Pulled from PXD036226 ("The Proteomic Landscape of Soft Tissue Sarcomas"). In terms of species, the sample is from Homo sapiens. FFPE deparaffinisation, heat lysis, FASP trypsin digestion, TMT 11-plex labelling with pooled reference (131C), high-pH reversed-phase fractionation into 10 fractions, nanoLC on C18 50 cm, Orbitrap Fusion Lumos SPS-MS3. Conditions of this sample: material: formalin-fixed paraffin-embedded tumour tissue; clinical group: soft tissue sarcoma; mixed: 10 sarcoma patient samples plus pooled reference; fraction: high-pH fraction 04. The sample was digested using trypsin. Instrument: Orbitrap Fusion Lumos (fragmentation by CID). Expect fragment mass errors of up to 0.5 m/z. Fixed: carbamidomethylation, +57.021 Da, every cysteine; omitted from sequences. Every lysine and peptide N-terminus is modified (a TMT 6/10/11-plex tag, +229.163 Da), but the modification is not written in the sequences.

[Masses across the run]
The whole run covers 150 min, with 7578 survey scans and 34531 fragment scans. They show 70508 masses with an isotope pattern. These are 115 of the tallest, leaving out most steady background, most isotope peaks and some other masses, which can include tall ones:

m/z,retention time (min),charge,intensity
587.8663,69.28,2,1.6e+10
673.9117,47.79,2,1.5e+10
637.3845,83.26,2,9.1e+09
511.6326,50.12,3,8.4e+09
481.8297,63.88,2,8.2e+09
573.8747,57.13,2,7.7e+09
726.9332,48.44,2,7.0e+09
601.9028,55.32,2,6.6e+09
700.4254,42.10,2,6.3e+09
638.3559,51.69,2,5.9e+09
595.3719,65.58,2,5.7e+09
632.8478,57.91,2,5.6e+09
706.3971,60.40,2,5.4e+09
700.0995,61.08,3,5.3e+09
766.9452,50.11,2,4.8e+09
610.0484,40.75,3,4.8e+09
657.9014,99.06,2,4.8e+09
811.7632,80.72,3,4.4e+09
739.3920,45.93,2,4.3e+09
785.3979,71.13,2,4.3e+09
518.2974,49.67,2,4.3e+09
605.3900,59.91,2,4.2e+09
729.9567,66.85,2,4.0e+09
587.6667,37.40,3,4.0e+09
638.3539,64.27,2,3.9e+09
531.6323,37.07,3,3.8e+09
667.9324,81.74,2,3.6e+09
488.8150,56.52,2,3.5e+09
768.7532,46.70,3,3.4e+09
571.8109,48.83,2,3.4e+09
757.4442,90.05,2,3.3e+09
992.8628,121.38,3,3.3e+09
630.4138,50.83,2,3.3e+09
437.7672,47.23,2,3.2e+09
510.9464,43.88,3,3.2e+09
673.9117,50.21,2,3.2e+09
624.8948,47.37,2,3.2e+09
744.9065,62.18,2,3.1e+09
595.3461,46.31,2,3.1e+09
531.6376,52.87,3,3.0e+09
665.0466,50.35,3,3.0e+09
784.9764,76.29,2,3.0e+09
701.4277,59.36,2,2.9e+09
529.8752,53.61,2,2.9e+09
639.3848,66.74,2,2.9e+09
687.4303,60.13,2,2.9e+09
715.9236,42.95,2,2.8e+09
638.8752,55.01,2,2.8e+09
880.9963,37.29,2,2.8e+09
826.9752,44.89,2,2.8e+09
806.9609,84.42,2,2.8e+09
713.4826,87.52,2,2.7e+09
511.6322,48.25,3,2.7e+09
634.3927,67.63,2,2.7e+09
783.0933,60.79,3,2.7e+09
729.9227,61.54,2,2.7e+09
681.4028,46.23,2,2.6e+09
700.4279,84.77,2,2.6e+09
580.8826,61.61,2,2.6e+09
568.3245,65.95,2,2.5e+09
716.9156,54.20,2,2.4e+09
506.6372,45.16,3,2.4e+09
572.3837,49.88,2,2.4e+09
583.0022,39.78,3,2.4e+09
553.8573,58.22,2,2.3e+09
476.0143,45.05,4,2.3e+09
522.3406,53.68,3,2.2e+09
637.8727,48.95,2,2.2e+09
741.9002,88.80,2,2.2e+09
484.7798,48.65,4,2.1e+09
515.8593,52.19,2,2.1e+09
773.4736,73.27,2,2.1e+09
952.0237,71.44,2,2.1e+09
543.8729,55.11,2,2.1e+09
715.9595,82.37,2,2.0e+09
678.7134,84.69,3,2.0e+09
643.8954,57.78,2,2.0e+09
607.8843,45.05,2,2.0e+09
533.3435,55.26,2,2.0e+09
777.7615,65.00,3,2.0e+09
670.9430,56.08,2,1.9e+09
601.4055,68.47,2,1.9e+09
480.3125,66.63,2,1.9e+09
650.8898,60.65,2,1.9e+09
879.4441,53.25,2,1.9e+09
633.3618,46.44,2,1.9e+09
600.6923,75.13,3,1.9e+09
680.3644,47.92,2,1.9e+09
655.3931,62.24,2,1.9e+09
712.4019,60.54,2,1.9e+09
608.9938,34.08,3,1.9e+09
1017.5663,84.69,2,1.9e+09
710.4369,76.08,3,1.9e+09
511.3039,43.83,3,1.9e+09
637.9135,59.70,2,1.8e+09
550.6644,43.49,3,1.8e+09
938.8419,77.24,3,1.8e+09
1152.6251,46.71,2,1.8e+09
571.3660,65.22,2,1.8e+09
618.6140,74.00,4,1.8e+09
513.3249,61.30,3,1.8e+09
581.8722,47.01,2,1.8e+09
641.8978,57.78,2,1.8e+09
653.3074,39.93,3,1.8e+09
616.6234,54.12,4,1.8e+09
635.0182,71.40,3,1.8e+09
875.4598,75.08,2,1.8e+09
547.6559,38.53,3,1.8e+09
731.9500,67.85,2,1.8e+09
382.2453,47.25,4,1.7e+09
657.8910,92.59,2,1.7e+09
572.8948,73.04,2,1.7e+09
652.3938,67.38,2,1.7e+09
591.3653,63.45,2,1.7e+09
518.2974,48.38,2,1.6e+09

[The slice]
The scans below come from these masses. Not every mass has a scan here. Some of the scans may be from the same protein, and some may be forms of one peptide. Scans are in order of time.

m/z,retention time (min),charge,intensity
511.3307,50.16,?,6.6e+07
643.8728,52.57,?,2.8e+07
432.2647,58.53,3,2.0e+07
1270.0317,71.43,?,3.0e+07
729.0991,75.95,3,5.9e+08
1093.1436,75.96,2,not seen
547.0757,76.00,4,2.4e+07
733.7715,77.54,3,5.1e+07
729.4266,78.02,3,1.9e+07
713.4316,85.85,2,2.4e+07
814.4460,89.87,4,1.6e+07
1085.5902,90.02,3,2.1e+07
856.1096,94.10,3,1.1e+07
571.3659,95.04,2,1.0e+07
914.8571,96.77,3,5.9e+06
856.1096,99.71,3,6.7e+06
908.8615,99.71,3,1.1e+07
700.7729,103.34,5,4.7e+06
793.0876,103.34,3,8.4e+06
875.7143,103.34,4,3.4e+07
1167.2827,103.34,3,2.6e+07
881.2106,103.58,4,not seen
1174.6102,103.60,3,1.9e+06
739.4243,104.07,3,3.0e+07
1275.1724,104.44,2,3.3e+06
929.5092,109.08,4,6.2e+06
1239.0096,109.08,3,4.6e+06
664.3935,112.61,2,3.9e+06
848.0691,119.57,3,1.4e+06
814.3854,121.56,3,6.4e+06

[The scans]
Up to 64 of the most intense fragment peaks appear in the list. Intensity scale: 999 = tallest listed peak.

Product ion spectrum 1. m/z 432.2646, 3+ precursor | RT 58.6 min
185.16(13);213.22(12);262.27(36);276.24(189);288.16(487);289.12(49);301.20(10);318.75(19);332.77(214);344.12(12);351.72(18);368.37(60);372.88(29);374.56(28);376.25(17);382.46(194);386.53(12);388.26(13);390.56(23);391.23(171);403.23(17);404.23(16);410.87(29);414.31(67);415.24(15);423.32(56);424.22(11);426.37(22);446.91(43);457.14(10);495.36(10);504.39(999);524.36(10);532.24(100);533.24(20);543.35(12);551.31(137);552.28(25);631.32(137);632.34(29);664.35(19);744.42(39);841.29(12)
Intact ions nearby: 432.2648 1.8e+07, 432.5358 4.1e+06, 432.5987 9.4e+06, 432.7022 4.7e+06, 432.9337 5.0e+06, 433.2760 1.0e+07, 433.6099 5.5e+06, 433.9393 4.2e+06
Hits:
* ALHLVEDLR	99%
Assignments: 276.24 is b3²⁺ | 288.16 is y2 | 332.77 is b4²⁺ | 372.88 is y6²⁺ | 382.46 is b5²⁺ | 414.31 is b2 | 415.24 is b2 13C | 426.37 is prec-H2O³⁺ | 446.91 is b6²⁺ | 504.39 is b7²⁺ | 532.24 is y4 | 551.31 is b3 | 552.28 is b3 13C | 631.32 is y5 | 632.34 is y5 13C | 744.42 is y6

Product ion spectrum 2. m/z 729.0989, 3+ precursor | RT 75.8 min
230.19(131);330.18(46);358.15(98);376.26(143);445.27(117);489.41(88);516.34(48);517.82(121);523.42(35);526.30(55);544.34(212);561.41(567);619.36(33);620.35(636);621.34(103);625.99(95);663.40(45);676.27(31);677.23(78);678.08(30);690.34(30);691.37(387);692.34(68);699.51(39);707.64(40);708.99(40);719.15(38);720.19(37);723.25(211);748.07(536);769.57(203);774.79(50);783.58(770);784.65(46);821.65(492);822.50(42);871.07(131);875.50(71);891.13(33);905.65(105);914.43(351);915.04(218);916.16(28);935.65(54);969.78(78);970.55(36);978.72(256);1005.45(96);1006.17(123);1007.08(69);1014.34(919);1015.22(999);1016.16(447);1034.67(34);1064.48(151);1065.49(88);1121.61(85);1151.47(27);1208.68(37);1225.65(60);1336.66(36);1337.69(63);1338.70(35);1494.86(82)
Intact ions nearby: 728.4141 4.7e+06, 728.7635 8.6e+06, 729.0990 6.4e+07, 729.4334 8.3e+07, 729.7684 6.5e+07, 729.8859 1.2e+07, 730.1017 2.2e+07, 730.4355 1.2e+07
Hits:
* QSVFPFESGKPFK	99%
Assignments: 330.18 is a1 | 358.15 is b1 | 376.26 is y1 | 445.27 is b2 | 489.41 is y4²⁺ | 516.34 is a3 | 517.82 is y5²⁺ | 523.42 is y2 | 526.30 is b3-H2O | 544.34 is b3 | 561.41 is y6²⁺ | 620.35 is y3 | 621.34 is y3 13C | 625.99 is y7²⁺ | 663.40 is a4 | 690.34 is y8-H2O²⁺ | 691.37 is b4 | 692.34 is b4 13C | 699.51 is y8²⁺ | 723.25 is prec-H2O³⁺ | 748.07 is y9²⁺ | 783.58 is b10²⁺ | 821.65 is y10²⁺ | 871.07 is y11²⁺ | 905.65 is b12²⁺ or y12-H2O²⁺ | 914.43 is y12²⁺ | 1034.67 is y5 | 1064.48 is b7 | 1065.49 is b7 13C | 1121.61 is y6 | 1151.47 is b8 | 1208.68 is b9 | 1494.86 is y9

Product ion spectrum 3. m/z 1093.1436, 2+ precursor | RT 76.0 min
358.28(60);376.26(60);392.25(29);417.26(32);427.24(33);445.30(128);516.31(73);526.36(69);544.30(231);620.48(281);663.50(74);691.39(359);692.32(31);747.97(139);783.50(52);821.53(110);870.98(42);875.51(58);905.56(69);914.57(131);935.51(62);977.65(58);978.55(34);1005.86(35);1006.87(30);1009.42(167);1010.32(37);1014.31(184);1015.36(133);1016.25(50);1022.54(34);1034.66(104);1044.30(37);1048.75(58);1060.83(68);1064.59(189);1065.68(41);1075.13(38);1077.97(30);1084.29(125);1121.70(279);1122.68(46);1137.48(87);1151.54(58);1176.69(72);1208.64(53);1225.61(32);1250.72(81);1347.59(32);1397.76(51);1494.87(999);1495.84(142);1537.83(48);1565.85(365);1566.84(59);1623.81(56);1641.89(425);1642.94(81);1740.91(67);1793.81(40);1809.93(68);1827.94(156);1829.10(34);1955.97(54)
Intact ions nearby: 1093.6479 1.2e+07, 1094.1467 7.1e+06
The same neutral mass as scan 2, in a different charge state and at about the same time. The peaks in common include scan 2's y3, y5, y6, y9, y9²⁺, y10²⁺, y11²⁺ and y12²⁺.
Hits:
* QSVFPFESGKPFK	99%
Assignments: 376.26 is y1 | 417.26 is a2 | 427.24 is b2-H2O | 445.30 is b2 | 516.31 is a3 | 526.36 is b3-H2O | 544.30 is b3 | 620.48 is y3 | 663.50 is a4 | 691.39 is b4 | 692.32 is b4 13C | 747.97 is y9²⁺ | 783.50 is b10²⁺ | 821.53 is y10²⁺ | 870.98 is y11²⁺ | 914.57 is y12²⁺ | 935.51 is b6 | 977.65 is y4 | 978.55 is y4 13C | 1034.66 is y5 | 1064.59 is b7 | 1065.68 is b7 13C | 1084.29 is prec-H2O²⁺ | 1121.70 is y6 | 1122.68 is y6 13C | 1151.54 is b8 | 1208.64 is b9 | 1250.72 is y7 | 1397.76 is y8 | 1494.87 is y9 | 1495.84 is y9 13C | 1537.83 is a10 | 1565.85 is b10 | 1566.84 is b10 13C | 1641.89 is y10 | 1642.94 is y10 13C | 1740.91 is y11 | 1827.94 is y12 | 1829.10 is y12 13C

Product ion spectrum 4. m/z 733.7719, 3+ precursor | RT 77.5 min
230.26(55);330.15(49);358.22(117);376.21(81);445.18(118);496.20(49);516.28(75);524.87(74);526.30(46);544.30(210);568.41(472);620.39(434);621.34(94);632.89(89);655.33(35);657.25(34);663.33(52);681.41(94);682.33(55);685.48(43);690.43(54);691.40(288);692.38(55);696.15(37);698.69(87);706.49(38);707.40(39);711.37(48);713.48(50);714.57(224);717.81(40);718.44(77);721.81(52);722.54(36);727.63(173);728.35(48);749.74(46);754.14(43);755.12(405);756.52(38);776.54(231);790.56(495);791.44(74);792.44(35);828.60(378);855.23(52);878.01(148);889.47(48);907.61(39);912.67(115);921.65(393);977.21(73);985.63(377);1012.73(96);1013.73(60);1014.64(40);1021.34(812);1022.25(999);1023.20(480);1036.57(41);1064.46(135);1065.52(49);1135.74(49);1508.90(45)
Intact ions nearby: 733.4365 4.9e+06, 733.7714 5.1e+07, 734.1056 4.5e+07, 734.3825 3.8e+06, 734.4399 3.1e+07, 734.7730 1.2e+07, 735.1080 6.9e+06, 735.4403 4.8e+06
Hits: no peptide assigned

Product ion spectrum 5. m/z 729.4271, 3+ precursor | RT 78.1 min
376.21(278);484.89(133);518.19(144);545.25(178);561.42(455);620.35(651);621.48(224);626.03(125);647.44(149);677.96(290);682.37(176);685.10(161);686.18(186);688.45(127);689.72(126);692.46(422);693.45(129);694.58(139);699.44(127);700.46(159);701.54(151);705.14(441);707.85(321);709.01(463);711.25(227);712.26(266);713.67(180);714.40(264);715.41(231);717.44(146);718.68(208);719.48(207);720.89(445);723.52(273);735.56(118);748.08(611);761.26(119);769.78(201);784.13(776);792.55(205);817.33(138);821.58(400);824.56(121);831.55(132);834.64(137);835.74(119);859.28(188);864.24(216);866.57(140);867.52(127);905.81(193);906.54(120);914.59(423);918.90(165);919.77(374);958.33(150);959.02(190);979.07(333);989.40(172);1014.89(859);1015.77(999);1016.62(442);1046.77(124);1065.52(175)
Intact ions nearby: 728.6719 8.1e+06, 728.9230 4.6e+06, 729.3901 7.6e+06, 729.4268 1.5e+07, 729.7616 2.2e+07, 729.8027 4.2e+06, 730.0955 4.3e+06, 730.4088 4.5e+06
Relative to scan 2, the neutral mass is about 0.98 Da heavier. Recurring here: scan 2's y1, y3, y6²⁺, y7²⁺, y8²⁺, y9²⁺, y10²⁺ and y12²⁺.
Hits:
* Q[Deamidated]SVFPFESGKPFK	99%
Assignments: 376.21 is y1 | 545.25 is b3 | 561.42 is y6²⁺ | 620.35 is y3 | 621.48 is y3 13C | 626.03 is y7²⁺ | 692.46 is b4 | 693.45 is b4 13C | 699.44 is y8²⁺ | 723.52 is prec-H2O³⁺ | 748.08 is y9²⁺ | 784.13 is b10²⁺ | 821.58 is y10²⁺ | 914.59 is y12²⁺ | 1065.52 is b7

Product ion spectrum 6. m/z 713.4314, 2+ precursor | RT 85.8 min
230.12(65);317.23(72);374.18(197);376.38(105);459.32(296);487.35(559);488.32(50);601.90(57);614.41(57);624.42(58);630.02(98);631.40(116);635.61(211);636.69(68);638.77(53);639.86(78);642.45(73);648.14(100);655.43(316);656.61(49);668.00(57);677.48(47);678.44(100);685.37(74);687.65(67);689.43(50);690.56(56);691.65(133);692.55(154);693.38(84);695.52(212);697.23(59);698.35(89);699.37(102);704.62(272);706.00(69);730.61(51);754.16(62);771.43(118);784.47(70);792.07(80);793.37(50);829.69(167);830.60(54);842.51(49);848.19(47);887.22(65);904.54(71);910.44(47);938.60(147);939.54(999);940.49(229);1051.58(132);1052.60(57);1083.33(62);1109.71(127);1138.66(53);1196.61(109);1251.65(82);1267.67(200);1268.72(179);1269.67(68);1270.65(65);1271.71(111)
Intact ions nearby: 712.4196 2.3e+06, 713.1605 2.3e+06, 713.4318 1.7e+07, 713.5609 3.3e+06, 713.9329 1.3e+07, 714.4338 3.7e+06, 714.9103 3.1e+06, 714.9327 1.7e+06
Hits:
* SGLPAPWISLR	99%
Assignments: 317.23 is b1 | 374.18 is b2 | 459.32 is a3 | 487.35 is b3 | 488.32 is y4 | 655.43 is b5 | 656.61 is b5 13C | 704.62 is prec-H2O²⁺ | 771.43 is y6 | 842.51 is y7 | 938.60 is b7 | 939.54 is y8 | 940.49 is y8 13C | 1051.58 is b8 | 1109.71 is y10 | 1138.66 is b9 | 1251.65 is b10

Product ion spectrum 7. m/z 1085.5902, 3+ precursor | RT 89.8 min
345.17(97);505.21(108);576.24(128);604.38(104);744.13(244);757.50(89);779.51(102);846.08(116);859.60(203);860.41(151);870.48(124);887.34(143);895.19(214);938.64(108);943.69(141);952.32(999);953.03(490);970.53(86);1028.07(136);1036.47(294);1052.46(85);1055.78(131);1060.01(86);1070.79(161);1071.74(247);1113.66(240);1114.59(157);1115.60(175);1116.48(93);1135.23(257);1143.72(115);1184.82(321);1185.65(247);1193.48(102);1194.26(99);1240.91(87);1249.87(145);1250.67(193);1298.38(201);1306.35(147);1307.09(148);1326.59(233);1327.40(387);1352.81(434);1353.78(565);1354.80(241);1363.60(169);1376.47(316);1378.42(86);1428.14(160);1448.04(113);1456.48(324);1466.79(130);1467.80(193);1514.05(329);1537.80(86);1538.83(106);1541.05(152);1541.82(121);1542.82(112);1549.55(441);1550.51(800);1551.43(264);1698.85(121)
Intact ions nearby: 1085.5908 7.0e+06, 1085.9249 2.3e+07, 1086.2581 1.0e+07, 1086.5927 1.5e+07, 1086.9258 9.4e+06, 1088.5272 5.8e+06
Hits:
* DCVGPEVE[Methyl]KACANPAAGSVILLENLR	80%
* another sequence or form	20%
Assignments: 345.17 is b1 | 505.21 is b2 | 576.24 is a3 | 604.38 is b3 | 744.13 is b9²⁺ | 757.50 is y6 | 779.51 is b10²⁺ | 870.48 is y7 | 887.34 is b6 | 895.19 is b12²⁺ | 952.32 is b13²⁺ | 1036.47 is b15²⁺ | 1071.74 is b16²⁺ | 1113.66 is y10 | 1114.59 is y10 13C | 1143.72 is b18²⁺ | 1184.82 is y11 or y20²⁺ | 1193.48 is b19²⁺ | 1249.87 is b20²⁺ | 1306.35 is b21²⁺ | 1326.59 is y23²⁺ | 1352.81 is y13 | 1353.78 is b22-H2O²⁺ | 1466.79 is y14 | 1537.80 is y15 | 1541.05 is b25²⁺

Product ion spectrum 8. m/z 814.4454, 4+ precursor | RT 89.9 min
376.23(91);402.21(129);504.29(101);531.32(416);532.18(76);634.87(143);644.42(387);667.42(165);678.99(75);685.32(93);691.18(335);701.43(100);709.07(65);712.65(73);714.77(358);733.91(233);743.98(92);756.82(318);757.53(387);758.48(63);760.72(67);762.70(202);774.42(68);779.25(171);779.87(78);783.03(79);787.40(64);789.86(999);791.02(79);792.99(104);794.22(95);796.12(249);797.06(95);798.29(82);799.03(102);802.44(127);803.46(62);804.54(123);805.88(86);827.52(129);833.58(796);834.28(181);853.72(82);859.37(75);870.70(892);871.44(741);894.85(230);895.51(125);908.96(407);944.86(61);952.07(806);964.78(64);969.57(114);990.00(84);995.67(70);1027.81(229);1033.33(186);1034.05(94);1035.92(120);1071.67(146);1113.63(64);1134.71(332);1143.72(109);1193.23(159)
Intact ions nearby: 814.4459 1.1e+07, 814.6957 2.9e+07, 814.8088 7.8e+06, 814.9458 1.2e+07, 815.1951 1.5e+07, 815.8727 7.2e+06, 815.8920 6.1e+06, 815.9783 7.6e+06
Hits:
* DCVGPEVE[Methyl]KACANPAAGSVILLENLR	40%
* DCVGPE[Methyl]VEKACANPAAGSVILLENLR	30%
* D[Methyl]CVGPEVEKACANPAAGSVILLENLR	15%
* another sequence or form	15%
The fragments leave the site open.
Assignments, assuming the first: 402.21 is y3 | 531.32 is y4 | 532.18 is y4 13C | 644.42 is y5 | 733.91 is y14²⁺ | 743.98 is b9²⁺ | 757.53 is y6 | 760.72 is y15-H2O²⁺ | 833.58 is y21³⁺ | 870.70 is y7 | 952.07 is b13²⁺ | 969.57 is y8 | 1071.67 is b16²⁺ | 1113.63 is y10 | 1134.71 is b18-H2O²⁺ or y19²⁺ | 1143.72 is b18²⁺ | 1193.23 is b19²⁺

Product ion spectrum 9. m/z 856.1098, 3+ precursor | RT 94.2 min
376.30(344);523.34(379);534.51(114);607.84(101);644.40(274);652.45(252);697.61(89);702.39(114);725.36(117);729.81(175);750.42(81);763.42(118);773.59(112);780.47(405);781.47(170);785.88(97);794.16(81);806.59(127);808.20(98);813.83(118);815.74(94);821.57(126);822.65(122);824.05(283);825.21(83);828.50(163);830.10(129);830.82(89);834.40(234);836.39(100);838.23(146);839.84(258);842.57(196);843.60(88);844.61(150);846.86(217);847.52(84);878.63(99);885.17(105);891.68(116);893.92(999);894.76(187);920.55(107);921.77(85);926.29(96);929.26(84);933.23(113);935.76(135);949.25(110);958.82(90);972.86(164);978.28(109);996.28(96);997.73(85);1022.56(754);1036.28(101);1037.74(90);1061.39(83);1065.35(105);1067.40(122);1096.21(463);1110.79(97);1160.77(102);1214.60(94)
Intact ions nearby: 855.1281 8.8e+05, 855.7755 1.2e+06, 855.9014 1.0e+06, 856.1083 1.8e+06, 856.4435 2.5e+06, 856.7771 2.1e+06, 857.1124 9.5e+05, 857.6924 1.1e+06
Hits:
* ATSNVFAM[Oxidation]FDQ[Deamidated]SQIQEFK	90%
* ATSNVFAM[Oxidation]FDQSQIQ[Deamidated]EFK	5%
The fragments leave the site open.
Assignments, assuming the first: 376.30 is y1 | 523.34 is y2 | 607.84 is b9²⁺ | 652.45 is y3 | 702.39 is b5 | 729.81 is b11²⁺ | 750.42 is y10²⁺ | 763.42 is y4-NH3 | 773.59 is b12²⁺ | 780.47 is y4 | 781.47 is y4 13C | 824.05 is y11²⁺ | 893.92 is b14²⁺ | 920.55 is b7 | 933.23 is y13²⁺ | 1022.56 is b16²⁺ | 1096.21 is b17²⁺ | 1214.60 is b9

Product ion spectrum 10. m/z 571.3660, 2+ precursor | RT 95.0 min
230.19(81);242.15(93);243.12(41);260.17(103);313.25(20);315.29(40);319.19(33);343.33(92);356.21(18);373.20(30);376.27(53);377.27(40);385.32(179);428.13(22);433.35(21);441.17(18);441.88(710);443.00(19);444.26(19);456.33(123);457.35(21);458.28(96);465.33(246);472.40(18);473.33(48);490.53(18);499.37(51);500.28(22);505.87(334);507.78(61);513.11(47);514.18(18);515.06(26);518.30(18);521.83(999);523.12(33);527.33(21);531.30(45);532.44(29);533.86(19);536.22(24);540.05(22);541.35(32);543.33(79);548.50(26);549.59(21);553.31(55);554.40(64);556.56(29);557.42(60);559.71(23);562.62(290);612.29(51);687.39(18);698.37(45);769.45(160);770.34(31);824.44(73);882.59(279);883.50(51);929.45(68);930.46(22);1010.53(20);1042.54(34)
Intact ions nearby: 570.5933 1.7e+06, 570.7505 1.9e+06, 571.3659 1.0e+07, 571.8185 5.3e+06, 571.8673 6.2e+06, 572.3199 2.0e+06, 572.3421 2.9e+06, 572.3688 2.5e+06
Hits:
* VLQQALQL	99%
Assignments: 242.15 is y2-H2O | 260.17 is y2 | 373.20 is y3 | 553.31 is b3-NH3 | 562.62 is prec-H2O²⁺ | 698.37 is b4 | 769.45 is b5 | 770.34 is b5 13C | 882.59 is b6 | 883.50 is b6 13C | 1010.53 is b7

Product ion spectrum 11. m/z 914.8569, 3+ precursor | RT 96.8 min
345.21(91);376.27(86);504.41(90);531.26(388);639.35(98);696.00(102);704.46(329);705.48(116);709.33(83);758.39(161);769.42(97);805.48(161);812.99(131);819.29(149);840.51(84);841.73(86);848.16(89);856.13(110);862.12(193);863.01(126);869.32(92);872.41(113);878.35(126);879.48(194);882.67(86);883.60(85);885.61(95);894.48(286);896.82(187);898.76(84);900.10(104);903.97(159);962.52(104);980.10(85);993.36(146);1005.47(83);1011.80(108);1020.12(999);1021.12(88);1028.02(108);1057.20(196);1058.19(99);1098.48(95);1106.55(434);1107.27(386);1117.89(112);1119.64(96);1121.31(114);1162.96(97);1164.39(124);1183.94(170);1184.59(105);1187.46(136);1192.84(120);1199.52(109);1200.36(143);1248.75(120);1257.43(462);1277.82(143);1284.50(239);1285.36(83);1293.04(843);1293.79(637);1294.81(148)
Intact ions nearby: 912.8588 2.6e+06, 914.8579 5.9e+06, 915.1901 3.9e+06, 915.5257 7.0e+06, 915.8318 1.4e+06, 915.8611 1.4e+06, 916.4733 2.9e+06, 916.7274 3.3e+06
Hits: no confident match

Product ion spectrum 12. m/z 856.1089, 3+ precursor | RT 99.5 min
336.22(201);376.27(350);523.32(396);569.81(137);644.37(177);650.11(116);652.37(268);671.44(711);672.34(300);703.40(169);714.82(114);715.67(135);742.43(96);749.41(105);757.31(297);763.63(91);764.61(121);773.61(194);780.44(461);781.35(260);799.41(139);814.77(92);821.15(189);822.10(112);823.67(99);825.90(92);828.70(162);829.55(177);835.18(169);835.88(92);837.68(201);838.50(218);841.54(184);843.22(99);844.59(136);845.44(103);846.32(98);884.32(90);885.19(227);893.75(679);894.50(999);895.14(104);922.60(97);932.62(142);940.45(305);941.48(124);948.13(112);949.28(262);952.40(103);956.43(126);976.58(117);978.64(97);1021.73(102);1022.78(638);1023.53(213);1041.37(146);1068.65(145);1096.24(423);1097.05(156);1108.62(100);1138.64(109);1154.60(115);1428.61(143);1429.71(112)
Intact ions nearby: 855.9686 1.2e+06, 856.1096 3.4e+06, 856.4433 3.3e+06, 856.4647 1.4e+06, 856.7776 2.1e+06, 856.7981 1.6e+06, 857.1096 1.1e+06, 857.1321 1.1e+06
Same precursor as scan 9, but 5 min later. A modification may sit on another residue here, which would move the fragments between the two sites. Recurring here: scan 9's b12²⁺, b16²⁺, b17²⁺, y1, y2, y3, y4 and y11²⁺.
Hits:
* ATSN[Deamidated]VFAM[Oxidation]FDQSQIQEFK	90%
Assignments: 376.27 is y1 | 523.32 is y2 | 652.37 is y3 | 703.40 is b5 | 773.61 is b12²⁺ | 780.44 is y4 | 781.35 is y4 13C | 823.67 is y11²⁺ | 837.68 is b13²⁺ | 893.75 is b14²⁺ or y5 | 932.62 is y13²⁺ | 1021.73 is y6 | 1022.78 is b16²⁺ | 1068.65 is b8 | 1096.24 is b17²⁺ | 1108.62 is y7

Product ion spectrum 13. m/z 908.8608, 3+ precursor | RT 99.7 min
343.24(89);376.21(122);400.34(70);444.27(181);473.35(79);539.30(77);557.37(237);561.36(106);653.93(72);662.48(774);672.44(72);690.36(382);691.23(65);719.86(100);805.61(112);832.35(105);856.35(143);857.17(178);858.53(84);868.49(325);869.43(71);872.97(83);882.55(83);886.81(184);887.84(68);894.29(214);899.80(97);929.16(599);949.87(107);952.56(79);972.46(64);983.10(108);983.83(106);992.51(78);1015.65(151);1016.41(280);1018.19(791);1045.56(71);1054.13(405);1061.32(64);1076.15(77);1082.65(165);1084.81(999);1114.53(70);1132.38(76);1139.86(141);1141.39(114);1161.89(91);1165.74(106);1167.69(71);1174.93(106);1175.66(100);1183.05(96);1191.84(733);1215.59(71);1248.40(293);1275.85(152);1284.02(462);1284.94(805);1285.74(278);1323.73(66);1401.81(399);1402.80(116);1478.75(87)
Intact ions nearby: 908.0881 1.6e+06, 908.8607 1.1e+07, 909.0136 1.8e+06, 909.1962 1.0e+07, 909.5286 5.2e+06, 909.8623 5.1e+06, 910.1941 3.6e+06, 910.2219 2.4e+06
Hits: none found

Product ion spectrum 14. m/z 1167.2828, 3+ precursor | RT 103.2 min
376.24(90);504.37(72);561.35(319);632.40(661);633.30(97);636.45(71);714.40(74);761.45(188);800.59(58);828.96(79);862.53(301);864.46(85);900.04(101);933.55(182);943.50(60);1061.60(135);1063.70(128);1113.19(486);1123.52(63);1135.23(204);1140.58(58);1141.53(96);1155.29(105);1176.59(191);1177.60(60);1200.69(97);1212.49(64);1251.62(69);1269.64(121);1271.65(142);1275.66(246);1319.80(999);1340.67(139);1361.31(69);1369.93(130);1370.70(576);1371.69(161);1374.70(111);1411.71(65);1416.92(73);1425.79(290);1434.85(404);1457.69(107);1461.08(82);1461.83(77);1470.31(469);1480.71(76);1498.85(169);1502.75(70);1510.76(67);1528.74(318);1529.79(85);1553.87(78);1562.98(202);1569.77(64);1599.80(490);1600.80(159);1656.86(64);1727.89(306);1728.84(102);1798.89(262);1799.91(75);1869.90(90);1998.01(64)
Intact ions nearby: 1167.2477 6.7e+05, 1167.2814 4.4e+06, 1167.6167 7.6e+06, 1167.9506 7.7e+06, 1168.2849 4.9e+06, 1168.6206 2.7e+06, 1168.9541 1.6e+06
Hits:
* QQVEGTAQEAVSAAGAAAQQVVDQATEAGQK	99%
Assignments: 376.24 is y1 | 504.37 is y2 | 561.35 is y3 | 632.40 is y4 | 633.30 is y4 13C | 636.45 is b10²⁺ | 714.40 is b4 | 761.45 is y5 | 800.59 is b14²⁺ | 828.96 is b15²⁺ | 862.53 is y6 | 864.46 is b16²⁺ | 900.04 is b17²⁺ | 933.55 is y7 | 943.50 is b7 | 1061.60 is y8 | 1063.70 is b20²⁺ | 1113.19 is b21²⁺ | 1141.53 is y22-H2O²⁺ | 1176.59 is y9 | 1177.60 is y9 13C | 1200.69 is b9 | 1271.65 is b10 | 1275.66 is y10 | 1319.80 is b25²⁺ | 1361.31 is b26-H2O²⁺ | 1370.70 is b11 | 1371.69 is b11 13C | 1374.70 is y11 | 1425.79 is b27-H2O²⁺ | 1434.85 is b27²⁺ | 1457.69 is b12 | 1470.31 is b28²⁺ | 1498.85 is b29²⁺ or y29-H2O²⁺ | 1502.75 is y12 | 1510.76 is b13-H2O | 1528.74 is b13 | 1529.79 is b13 13C | 1553.87 is b30-H2O²⁺ | 1562.98 is b30²⁺ or y30-H2O²⁺ | 1599.80 is b14 | 1600.80 is b14 13C | 1656.86 is b15 | 1727.89 is b16 | 1728.84 is b16 13C | 1798.89 is b17 | 1799.91 is b17 13C | 1869.90 is b18 | 1998.01 is b19

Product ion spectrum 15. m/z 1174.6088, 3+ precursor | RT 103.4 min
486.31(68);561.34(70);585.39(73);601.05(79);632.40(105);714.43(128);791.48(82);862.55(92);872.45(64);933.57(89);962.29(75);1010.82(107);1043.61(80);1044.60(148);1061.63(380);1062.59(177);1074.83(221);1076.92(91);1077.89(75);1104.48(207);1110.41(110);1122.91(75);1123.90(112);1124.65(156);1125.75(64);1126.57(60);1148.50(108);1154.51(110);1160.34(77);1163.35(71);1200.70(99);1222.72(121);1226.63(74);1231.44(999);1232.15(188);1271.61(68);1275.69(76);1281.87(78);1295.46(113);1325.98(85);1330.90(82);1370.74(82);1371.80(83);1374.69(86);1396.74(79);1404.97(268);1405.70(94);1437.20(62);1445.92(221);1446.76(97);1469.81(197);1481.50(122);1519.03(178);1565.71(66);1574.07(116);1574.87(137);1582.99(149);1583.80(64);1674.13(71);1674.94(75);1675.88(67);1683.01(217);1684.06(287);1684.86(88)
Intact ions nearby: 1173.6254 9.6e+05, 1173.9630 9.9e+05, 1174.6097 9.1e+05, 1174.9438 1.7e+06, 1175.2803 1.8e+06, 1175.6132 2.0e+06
Against scan 14, this peptide measures about 21.98 Da heavier. Recurring here: scan 14's b4, b9, b10, b11, y3, y4, y6 and y8. Moved by the same mass, divided by the ion's charge: scan 14's b25²⁺ to 1330.90, b27²⁺ to 1445.92, b28²⁺ to 1481.50, y11 to 1396.74.
Hits:
* QQVEGTAQEAVSAAGAAAQQVVDQATEAGQK with a sodium ion in place of a proton (+21.982 Da) (unlocalised)	90%
Assignments: 561.34 is y3 | 585.39 is b3 | 632.40 is y4 | 714.43 is b4 | 862.55 is y6 | 872.45 is b6 | 933.57 is y7 or y16²⁺ | 962.29 is y17²⁺ | 1044.60 is y8-NH3 | 1061.63 is y8 | 1062.59 is y8 13C | 1076.92 is y20²⁺ | 1200.70 is b9 | 1231.44 is b23²⁺ | 1271.61 is b10 | 1295.46 is b24²⁺ | 1325.98 is y25²⁺ | 1330.90 is b25²⁺ | 1370.74 is b11 | 1371.80 is b11 13C | 1396.74 is y11 | 1404.97 is y27²⁺ | 1445.92 is b27²⁺ | 1481.50 is b28²⁺ | 1519.03 is y29²⁺ | 1574.07 is b30²⁺ or y30-H2O²⁺ | 1582.99 is y30²⁺

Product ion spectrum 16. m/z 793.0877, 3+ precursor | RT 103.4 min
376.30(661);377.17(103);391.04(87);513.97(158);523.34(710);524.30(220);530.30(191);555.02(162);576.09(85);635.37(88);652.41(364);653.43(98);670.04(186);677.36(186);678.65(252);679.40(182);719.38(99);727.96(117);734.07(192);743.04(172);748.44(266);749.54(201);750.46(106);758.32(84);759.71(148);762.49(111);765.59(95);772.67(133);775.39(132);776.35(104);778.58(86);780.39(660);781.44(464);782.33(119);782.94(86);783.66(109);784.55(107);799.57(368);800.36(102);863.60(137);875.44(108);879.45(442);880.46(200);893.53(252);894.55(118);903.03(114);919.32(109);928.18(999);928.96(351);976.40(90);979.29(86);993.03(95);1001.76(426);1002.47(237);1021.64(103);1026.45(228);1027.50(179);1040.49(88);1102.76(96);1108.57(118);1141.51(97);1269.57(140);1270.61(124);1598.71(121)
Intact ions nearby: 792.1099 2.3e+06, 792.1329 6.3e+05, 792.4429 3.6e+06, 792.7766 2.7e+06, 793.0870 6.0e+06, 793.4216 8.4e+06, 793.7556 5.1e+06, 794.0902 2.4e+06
Compared with scan 12, the neutral mass is about 189.06 Da lighter. Shared peaks include scan 12's y1, y2, y3, y4, y6 and y7. Shifted by that mass, divided by the ion's charge: scan 12's b8 to 879.45 (b6 here), b13²⁺ to 743.04 (b11²⁺ here), b16²⁺ to 928.18 (b14²⁺ here), b17²⁺ to 1001.76 (b15²⁺ here).
Hits:
* SNVFAMFDQSQIQEFK	99%
Assignments: 376.30 is y1 | 377.17 is y1 13C | 523.34 is y2 | 524.30 is y2 13C | 530.30 is b3 | 555.02 is y7²⁺ | 635.37 is b9²⁺ or y3-NH3 | 652.41 is y3 | 653.43 is y3 13C | 670.04 is b10-H2O²⁺ | 677.36 is b4 | 734.07 is b11-H2O²⁺ | 743.04 is b11²⁺ | 748.44 is b5 | 780.39 is y4 | 799.57 is b12²⁺ | 863.60 is b13²⁺ | 879.45 is b6 | 880.46 is b6 13C | 893.53 is y5 | 894.55 is y5 13C | 928.18 is b14²⁺ | 1001.76 is b15²⁺ | 1021.64 is y6 | 1026.45 is b7 | 1027.50 is b7 13C | 1108.57 is y7 | 1141.51 is b8 | 1269.57 is b9 | 1270.61 is b9 13C

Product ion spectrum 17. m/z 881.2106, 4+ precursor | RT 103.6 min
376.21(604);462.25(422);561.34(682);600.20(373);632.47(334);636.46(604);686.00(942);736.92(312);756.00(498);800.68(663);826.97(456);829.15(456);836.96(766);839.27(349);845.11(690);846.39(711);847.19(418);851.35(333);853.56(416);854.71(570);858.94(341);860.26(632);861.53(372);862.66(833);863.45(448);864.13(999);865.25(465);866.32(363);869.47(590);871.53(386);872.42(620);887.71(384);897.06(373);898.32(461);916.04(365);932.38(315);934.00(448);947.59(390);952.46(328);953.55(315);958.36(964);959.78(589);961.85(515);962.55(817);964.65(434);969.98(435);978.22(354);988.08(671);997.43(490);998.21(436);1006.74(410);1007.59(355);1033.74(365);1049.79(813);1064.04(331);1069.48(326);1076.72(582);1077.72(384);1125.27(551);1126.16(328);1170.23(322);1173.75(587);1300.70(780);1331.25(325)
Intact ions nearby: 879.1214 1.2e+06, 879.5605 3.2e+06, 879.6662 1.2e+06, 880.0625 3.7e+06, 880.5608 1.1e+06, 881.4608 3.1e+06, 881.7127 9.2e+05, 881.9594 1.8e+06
Hits:
* QQVEGTAQEAVSAAGAAAQQVVDQATEAGQK + a sodium ion in place of a proton (+21.982 Da) (site open)	40%
* another sequence or form	60%
Assignments: 376.21 is y1 | 561.34 is y3 | 632.47 is y4 | 829.15 is b15²⁺ | 862.66 is y6 or y14²⁺ | 872.42 is b6 | 898.32 is y15²⁺ | 961.85 is y17²⁺ | 997.43 is y18²⁺ | 1076.72 is y20²⁺

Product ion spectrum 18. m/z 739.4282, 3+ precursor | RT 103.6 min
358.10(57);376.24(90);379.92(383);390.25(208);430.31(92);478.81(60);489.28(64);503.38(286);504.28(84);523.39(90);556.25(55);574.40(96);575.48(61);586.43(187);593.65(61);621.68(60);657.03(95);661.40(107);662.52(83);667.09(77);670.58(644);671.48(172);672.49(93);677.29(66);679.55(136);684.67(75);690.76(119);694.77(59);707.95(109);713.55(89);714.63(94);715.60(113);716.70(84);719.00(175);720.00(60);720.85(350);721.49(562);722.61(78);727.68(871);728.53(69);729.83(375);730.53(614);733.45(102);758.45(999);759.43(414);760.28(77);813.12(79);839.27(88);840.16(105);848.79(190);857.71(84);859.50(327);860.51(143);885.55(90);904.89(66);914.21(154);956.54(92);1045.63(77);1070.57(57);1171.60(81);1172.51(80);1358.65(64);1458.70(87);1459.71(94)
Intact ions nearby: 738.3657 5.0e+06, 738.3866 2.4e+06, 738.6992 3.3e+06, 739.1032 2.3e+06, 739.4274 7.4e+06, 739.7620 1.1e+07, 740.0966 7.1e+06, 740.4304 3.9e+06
Hits: unidentified

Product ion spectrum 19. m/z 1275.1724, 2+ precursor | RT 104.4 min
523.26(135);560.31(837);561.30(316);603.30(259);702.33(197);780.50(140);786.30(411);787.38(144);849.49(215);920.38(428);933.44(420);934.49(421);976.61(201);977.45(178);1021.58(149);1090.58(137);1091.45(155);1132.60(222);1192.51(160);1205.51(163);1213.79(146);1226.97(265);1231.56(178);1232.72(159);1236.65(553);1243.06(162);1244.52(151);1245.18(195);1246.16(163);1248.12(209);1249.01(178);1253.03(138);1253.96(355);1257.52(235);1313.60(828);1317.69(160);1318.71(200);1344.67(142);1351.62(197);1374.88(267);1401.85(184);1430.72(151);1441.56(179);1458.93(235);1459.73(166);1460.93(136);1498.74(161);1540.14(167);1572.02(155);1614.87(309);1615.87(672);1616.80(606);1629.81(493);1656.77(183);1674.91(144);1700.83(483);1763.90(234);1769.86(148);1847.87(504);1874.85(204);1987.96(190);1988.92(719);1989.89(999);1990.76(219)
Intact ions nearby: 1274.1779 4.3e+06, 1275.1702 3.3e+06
Relative to scan 16, the neutral mass is about 172.09 Da heavier. Shared peaks include scan 16's y2, y4 and y6. Shifted by that mass: that scan's b3 to 702.33 (b5 here), b4 to 849.49 (b6 here), b5 to 920.38 (b7 here), b8 to 1313.60 (b10 here), b9 to 1441.56 (b11 here).
Hits:
* ATSNVFAMFDQSQIQEFK	99%
Assignments: 523.26 is y2 | 603.30 is b4 | 702.33 is b5 | 780.50 is y4 | 849.49 is b6 | 920.38 is b7 | 1021.58 is y6 | 1090.58 is y7-H2O | 1236.65 is y8 | 1313.60 is b10 | 1351.62 is y9 | 1441.56 is b11 | 1498.74 is y10 | 1629.81 is y11 | 1656.77 is b13 | 1700.83 is y12 | 1769.86 is b14 | 1847.87 is y13

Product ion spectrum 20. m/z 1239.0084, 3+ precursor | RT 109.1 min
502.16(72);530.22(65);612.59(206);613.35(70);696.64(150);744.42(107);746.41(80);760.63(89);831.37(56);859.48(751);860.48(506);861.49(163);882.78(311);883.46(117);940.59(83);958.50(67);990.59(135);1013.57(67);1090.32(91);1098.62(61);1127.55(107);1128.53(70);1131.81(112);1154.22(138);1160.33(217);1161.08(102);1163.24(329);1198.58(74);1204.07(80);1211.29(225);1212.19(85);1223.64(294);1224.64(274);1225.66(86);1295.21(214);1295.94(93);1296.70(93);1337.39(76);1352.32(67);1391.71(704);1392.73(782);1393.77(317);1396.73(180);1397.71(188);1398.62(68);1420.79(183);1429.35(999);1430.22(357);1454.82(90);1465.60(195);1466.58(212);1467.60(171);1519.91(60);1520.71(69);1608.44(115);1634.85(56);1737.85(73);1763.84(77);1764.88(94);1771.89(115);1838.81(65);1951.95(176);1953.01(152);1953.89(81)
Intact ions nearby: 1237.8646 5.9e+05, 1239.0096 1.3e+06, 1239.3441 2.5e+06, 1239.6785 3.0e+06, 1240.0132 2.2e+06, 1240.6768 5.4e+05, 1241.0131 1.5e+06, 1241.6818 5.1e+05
Hits:
* ASNPFLPGGGPATGPSVTNPFQPAPPATLTLNQLR	99%
Assignments: 502.16 is b3 | 530.22 is y4 | 696.64 is y13²⁺ | 744.42 is y6 | 746.41 is b5 | 760.63 is y14²⁺ | 831.37 is a6 | 859.48 is b6 | 860.48 is b6 13C | 882.78 is y16²⁺ | 940.59 is y8-H2O | 958.50 is y8 | 1013.57 is b8 | 1098.62 is b21²⁺ | 1127.55 is b10 | 1128.53 is b10 13C | 1131.81 is y21²⁺ | 1160.33 is y22²⁺ | 1211.29 is b23²⁺ | 1223.64 is y11 | 1391.71 is y13 | 1396.73 is b13 | 1397.71 is b13 13C | 1420.79 is b28-H2O²⁺ | 1519.91 is y14 | 1520.71 is y14 13C | 1763.84 is y16 | 1764.88 is y16 13C | 1951.95 is b19 | 1953.01 is b19 13C

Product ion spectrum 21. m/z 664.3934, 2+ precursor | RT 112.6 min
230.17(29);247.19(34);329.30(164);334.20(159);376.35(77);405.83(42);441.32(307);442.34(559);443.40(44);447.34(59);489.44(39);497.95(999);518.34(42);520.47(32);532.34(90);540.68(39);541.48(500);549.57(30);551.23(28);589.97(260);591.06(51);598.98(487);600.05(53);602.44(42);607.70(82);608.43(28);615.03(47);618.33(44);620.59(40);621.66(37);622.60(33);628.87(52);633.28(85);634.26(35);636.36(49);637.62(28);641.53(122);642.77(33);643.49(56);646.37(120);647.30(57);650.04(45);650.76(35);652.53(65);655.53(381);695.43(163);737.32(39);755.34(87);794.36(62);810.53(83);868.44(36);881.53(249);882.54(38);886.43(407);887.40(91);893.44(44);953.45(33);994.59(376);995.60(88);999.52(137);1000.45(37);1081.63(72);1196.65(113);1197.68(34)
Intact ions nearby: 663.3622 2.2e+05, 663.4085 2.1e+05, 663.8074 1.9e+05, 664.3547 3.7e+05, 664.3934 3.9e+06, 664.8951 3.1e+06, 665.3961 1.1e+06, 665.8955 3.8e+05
Hits:
* VLPGVDALSN[Deamidated]I	99%
Assignments: 230.17 is y2-NH3 | 247.19 is y2 | 329.30 is b1 | 334.20 is y3 | 442.34 is b2 | 443.40 is b2 13C | 447.34 is y4 | 518.34 is y5 | 633.28 is y6 | 634.26 is y6 13C | 655.53 is prec-H2O²⁺ | 695.43 is b5 | 810.53 is b6 | 868.44 is y9-H2O | 881.53 is b7 | 882.54 is b7 13C | 886.43 is y9 | 887.40 is y9 13C | 994.59 is b8 | 995.60 is b8 13C | 999.52 is y10 | 1000.45 is y10 13C | 1081.63 is b9 | 1196.65 is b10 | 1197.68 is b10 13C

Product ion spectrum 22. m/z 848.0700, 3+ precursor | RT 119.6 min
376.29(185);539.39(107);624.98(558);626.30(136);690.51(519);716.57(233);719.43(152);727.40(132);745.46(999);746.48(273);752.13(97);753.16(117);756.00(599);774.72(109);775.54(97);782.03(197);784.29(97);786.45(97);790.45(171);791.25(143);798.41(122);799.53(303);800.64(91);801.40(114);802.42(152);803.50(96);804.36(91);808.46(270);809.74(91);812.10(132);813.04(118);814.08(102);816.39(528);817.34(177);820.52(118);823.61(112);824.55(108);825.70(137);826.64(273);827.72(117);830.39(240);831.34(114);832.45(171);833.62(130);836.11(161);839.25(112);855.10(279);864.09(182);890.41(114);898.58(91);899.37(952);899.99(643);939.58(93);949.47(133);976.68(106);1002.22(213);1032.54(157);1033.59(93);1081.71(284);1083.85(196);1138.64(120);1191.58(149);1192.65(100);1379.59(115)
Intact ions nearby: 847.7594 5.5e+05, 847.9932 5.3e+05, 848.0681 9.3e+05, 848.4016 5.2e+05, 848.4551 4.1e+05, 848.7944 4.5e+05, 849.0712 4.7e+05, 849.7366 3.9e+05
Hits:
* NPTDEYLEGMMSEAPGPINFT	90%
Assignments: 624.98 is b9²⁺ | 690.51 is b10²⁺ | 727.40 is y7-H2O | 745.46 is y7 | 746.48 is y7 13C | 756.00 is b11²⁺ | 786.45 is b5 | 798.41 is y8-H2O | 799.53 is b12²⁺ | 816.39 is y8 | 817.34 is y8 13C | 855.10 is b13-H2O²⁺ | 864.09 is b13²⁺ | 899.37 is b14²⁺ | 949.47 is b6 | 976.68 is b16²⁺ | 1032.54 is y10 | 1033.59 is y10 13C | 1081.71 is b18²⁺ | 1138.64 is b19²⁺ | 1191.58 is b8 | 1192.65 is b8 13C | 1379.59 is b10

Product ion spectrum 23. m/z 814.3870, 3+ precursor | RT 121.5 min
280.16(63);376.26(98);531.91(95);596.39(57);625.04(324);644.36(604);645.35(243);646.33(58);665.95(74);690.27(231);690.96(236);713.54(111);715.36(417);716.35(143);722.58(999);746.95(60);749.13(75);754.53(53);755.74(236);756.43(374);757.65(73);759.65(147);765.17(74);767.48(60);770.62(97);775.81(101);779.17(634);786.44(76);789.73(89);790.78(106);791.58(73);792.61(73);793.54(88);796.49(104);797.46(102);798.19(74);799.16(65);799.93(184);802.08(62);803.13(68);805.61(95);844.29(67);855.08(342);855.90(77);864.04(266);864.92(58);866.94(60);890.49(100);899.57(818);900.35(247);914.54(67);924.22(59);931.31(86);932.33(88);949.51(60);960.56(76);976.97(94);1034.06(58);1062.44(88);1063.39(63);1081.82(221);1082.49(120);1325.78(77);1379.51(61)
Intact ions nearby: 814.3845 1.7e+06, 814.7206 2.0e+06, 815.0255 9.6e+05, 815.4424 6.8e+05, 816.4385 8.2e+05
Against scan 22, this peptide measures about 101.05 Da lighter. The peaks in common include that scan's b5, b6, b9²⁺, b10²⁺, b11²⁺, b13²⁺, b14²⁺ and b18²⁺. Moved by the same mass: that scan's y7 to 644.36 (y6 here), y8 to 715.36 (y7 here), y10 to 931.31 (y9 here).
Hits:
* NPTDEYLEGMMSEAPGPINF	90%
Assignments: 280.16 is y2 | 376.26 is y3-NH3 | 531.91 is b7²⁺ or y10²⁺ | 625.04 is b9²⁺ | 644.36 is y6 | 645.35 is y6 13C | 690.27 is b10²⁺ | 715.36 is y7 | 716.35 is y7 13C | 755.74 is b11²⁺ | 786.44 is b5 | 844.29 is y8 | 855.08 is b13-H2O²⁺ | 864.04 is b13²⁺ | 890.49 is b14-H2O²⁺ | 899.57 is b14²⁺ | 914.54 is y9-NH3 | 931.31 is y9 | 932.33 is b6-NH3 | 949.51 is b6 | 1062.44 is y10 or b7 | 1081.82 is b18²⁺

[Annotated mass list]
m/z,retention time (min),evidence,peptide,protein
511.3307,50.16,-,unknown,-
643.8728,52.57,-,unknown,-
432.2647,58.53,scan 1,ALHLVEDLR,PPFIBP1
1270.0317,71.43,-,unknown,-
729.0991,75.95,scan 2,QSVFPFESGKPFK,LGALS3
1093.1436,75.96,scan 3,QSVFPFESGKPFK,LGALS3
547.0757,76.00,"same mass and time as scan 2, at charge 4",QSVFPFESGKPFK,LGALS3
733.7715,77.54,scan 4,unknown,-
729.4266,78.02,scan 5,Q[Deamidated]SVFPFESGKPFK,LGALS3
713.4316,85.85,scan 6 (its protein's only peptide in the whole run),SGLPAPWISLR,FCGRT (rests on one peptide)
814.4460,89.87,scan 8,DCVGPEVE[Methyl]KACANPAAGSVILLENLR (site uncertain),PGK1
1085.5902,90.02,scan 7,DCVGPEVE[Methyl]KACANPAAGSVILLENLR (uncertain),"PGK1, if the peptide is right"
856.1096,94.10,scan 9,ATSNVFAM[Oxidation]FDQ[Deamidated]SQIQEFK (site uncertain),MYL9 (or a close relative)
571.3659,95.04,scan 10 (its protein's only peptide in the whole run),VLQQALQL,UROC1 (rests on one peptide)
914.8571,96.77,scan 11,unknown,-
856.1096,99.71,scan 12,ATSN[Deamidated]VFAM[Oxidation]FDQSQIQEFK,MYL9 (or a close relative)
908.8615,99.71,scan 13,unknown,-
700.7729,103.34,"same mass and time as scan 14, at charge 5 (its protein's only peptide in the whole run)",QQVEGTAQEAVSAAGAAAQQVVDQATEAGQK,ADIRF (rests on one peptide)
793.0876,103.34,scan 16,SNVFAMFDQSQIQEFK,MYL9 (or a close relative)
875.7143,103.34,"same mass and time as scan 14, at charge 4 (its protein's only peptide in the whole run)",QQVEGTAQEAVSAAGAAAQQVVDQATEAGQK,ADIRF (rests on one peptide)
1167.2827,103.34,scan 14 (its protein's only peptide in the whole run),QQVEGTAQEAVSAAGAAAQQVVDQATEAGQK,ADIRF (rests on one peptide)
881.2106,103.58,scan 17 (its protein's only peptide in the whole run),"QQVEGTAQEAVSAAGAAAQQVVDQATEAGQK, carrying a sodium ion in place of a proton (+21.982 Da) at an undetermined site (only a guess)","ADIRF, if the peptide is right (rests on one peptide)"
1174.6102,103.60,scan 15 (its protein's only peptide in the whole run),"QQVEGTAQEAVSAAGAAAQQVVDQATEAGQK and a sodium ion in place of a proton (+21.982 Da), position not fixed by the fragments",ADIRF (rests on one peptide)
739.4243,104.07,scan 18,unknown,-
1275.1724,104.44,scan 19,ATSNVFAMFDQSQIQEFK,MYL9 (or a close relative)
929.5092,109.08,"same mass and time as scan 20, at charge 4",ASNPFLPGGGPATGPSVTNPFQPAPPATLTLNQLR,EPN1
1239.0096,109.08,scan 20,ASNPFLPGGGPATGPSVTNPFQPAPPATLTLNQLR,EPN1
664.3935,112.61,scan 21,VLPGVDALSN[Deamidated]I,PGK1
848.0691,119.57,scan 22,NPTDEYLEGMMSEAPGPINFT,MYL9
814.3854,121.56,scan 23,NPTDEYLEGMMSEAPGPINF,MYL9

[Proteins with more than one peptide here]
- Scans 8 and 21: 2 peptides of Phosphoglycerate kinase 1 (PGK1, P00558). These scans cover residues 98-123 and 407-417 of its 417 residues. Scan 7 may belong here too.
- Scans 9, 12, 16, 19, 22 and 23: 4 peptides of Myosin regulatory light polypeptide 9 (MYL9, P24844). These scans cover residues 18-35 and 64-84 of its 172 residues. 2 of the peptides could also come from a close relative.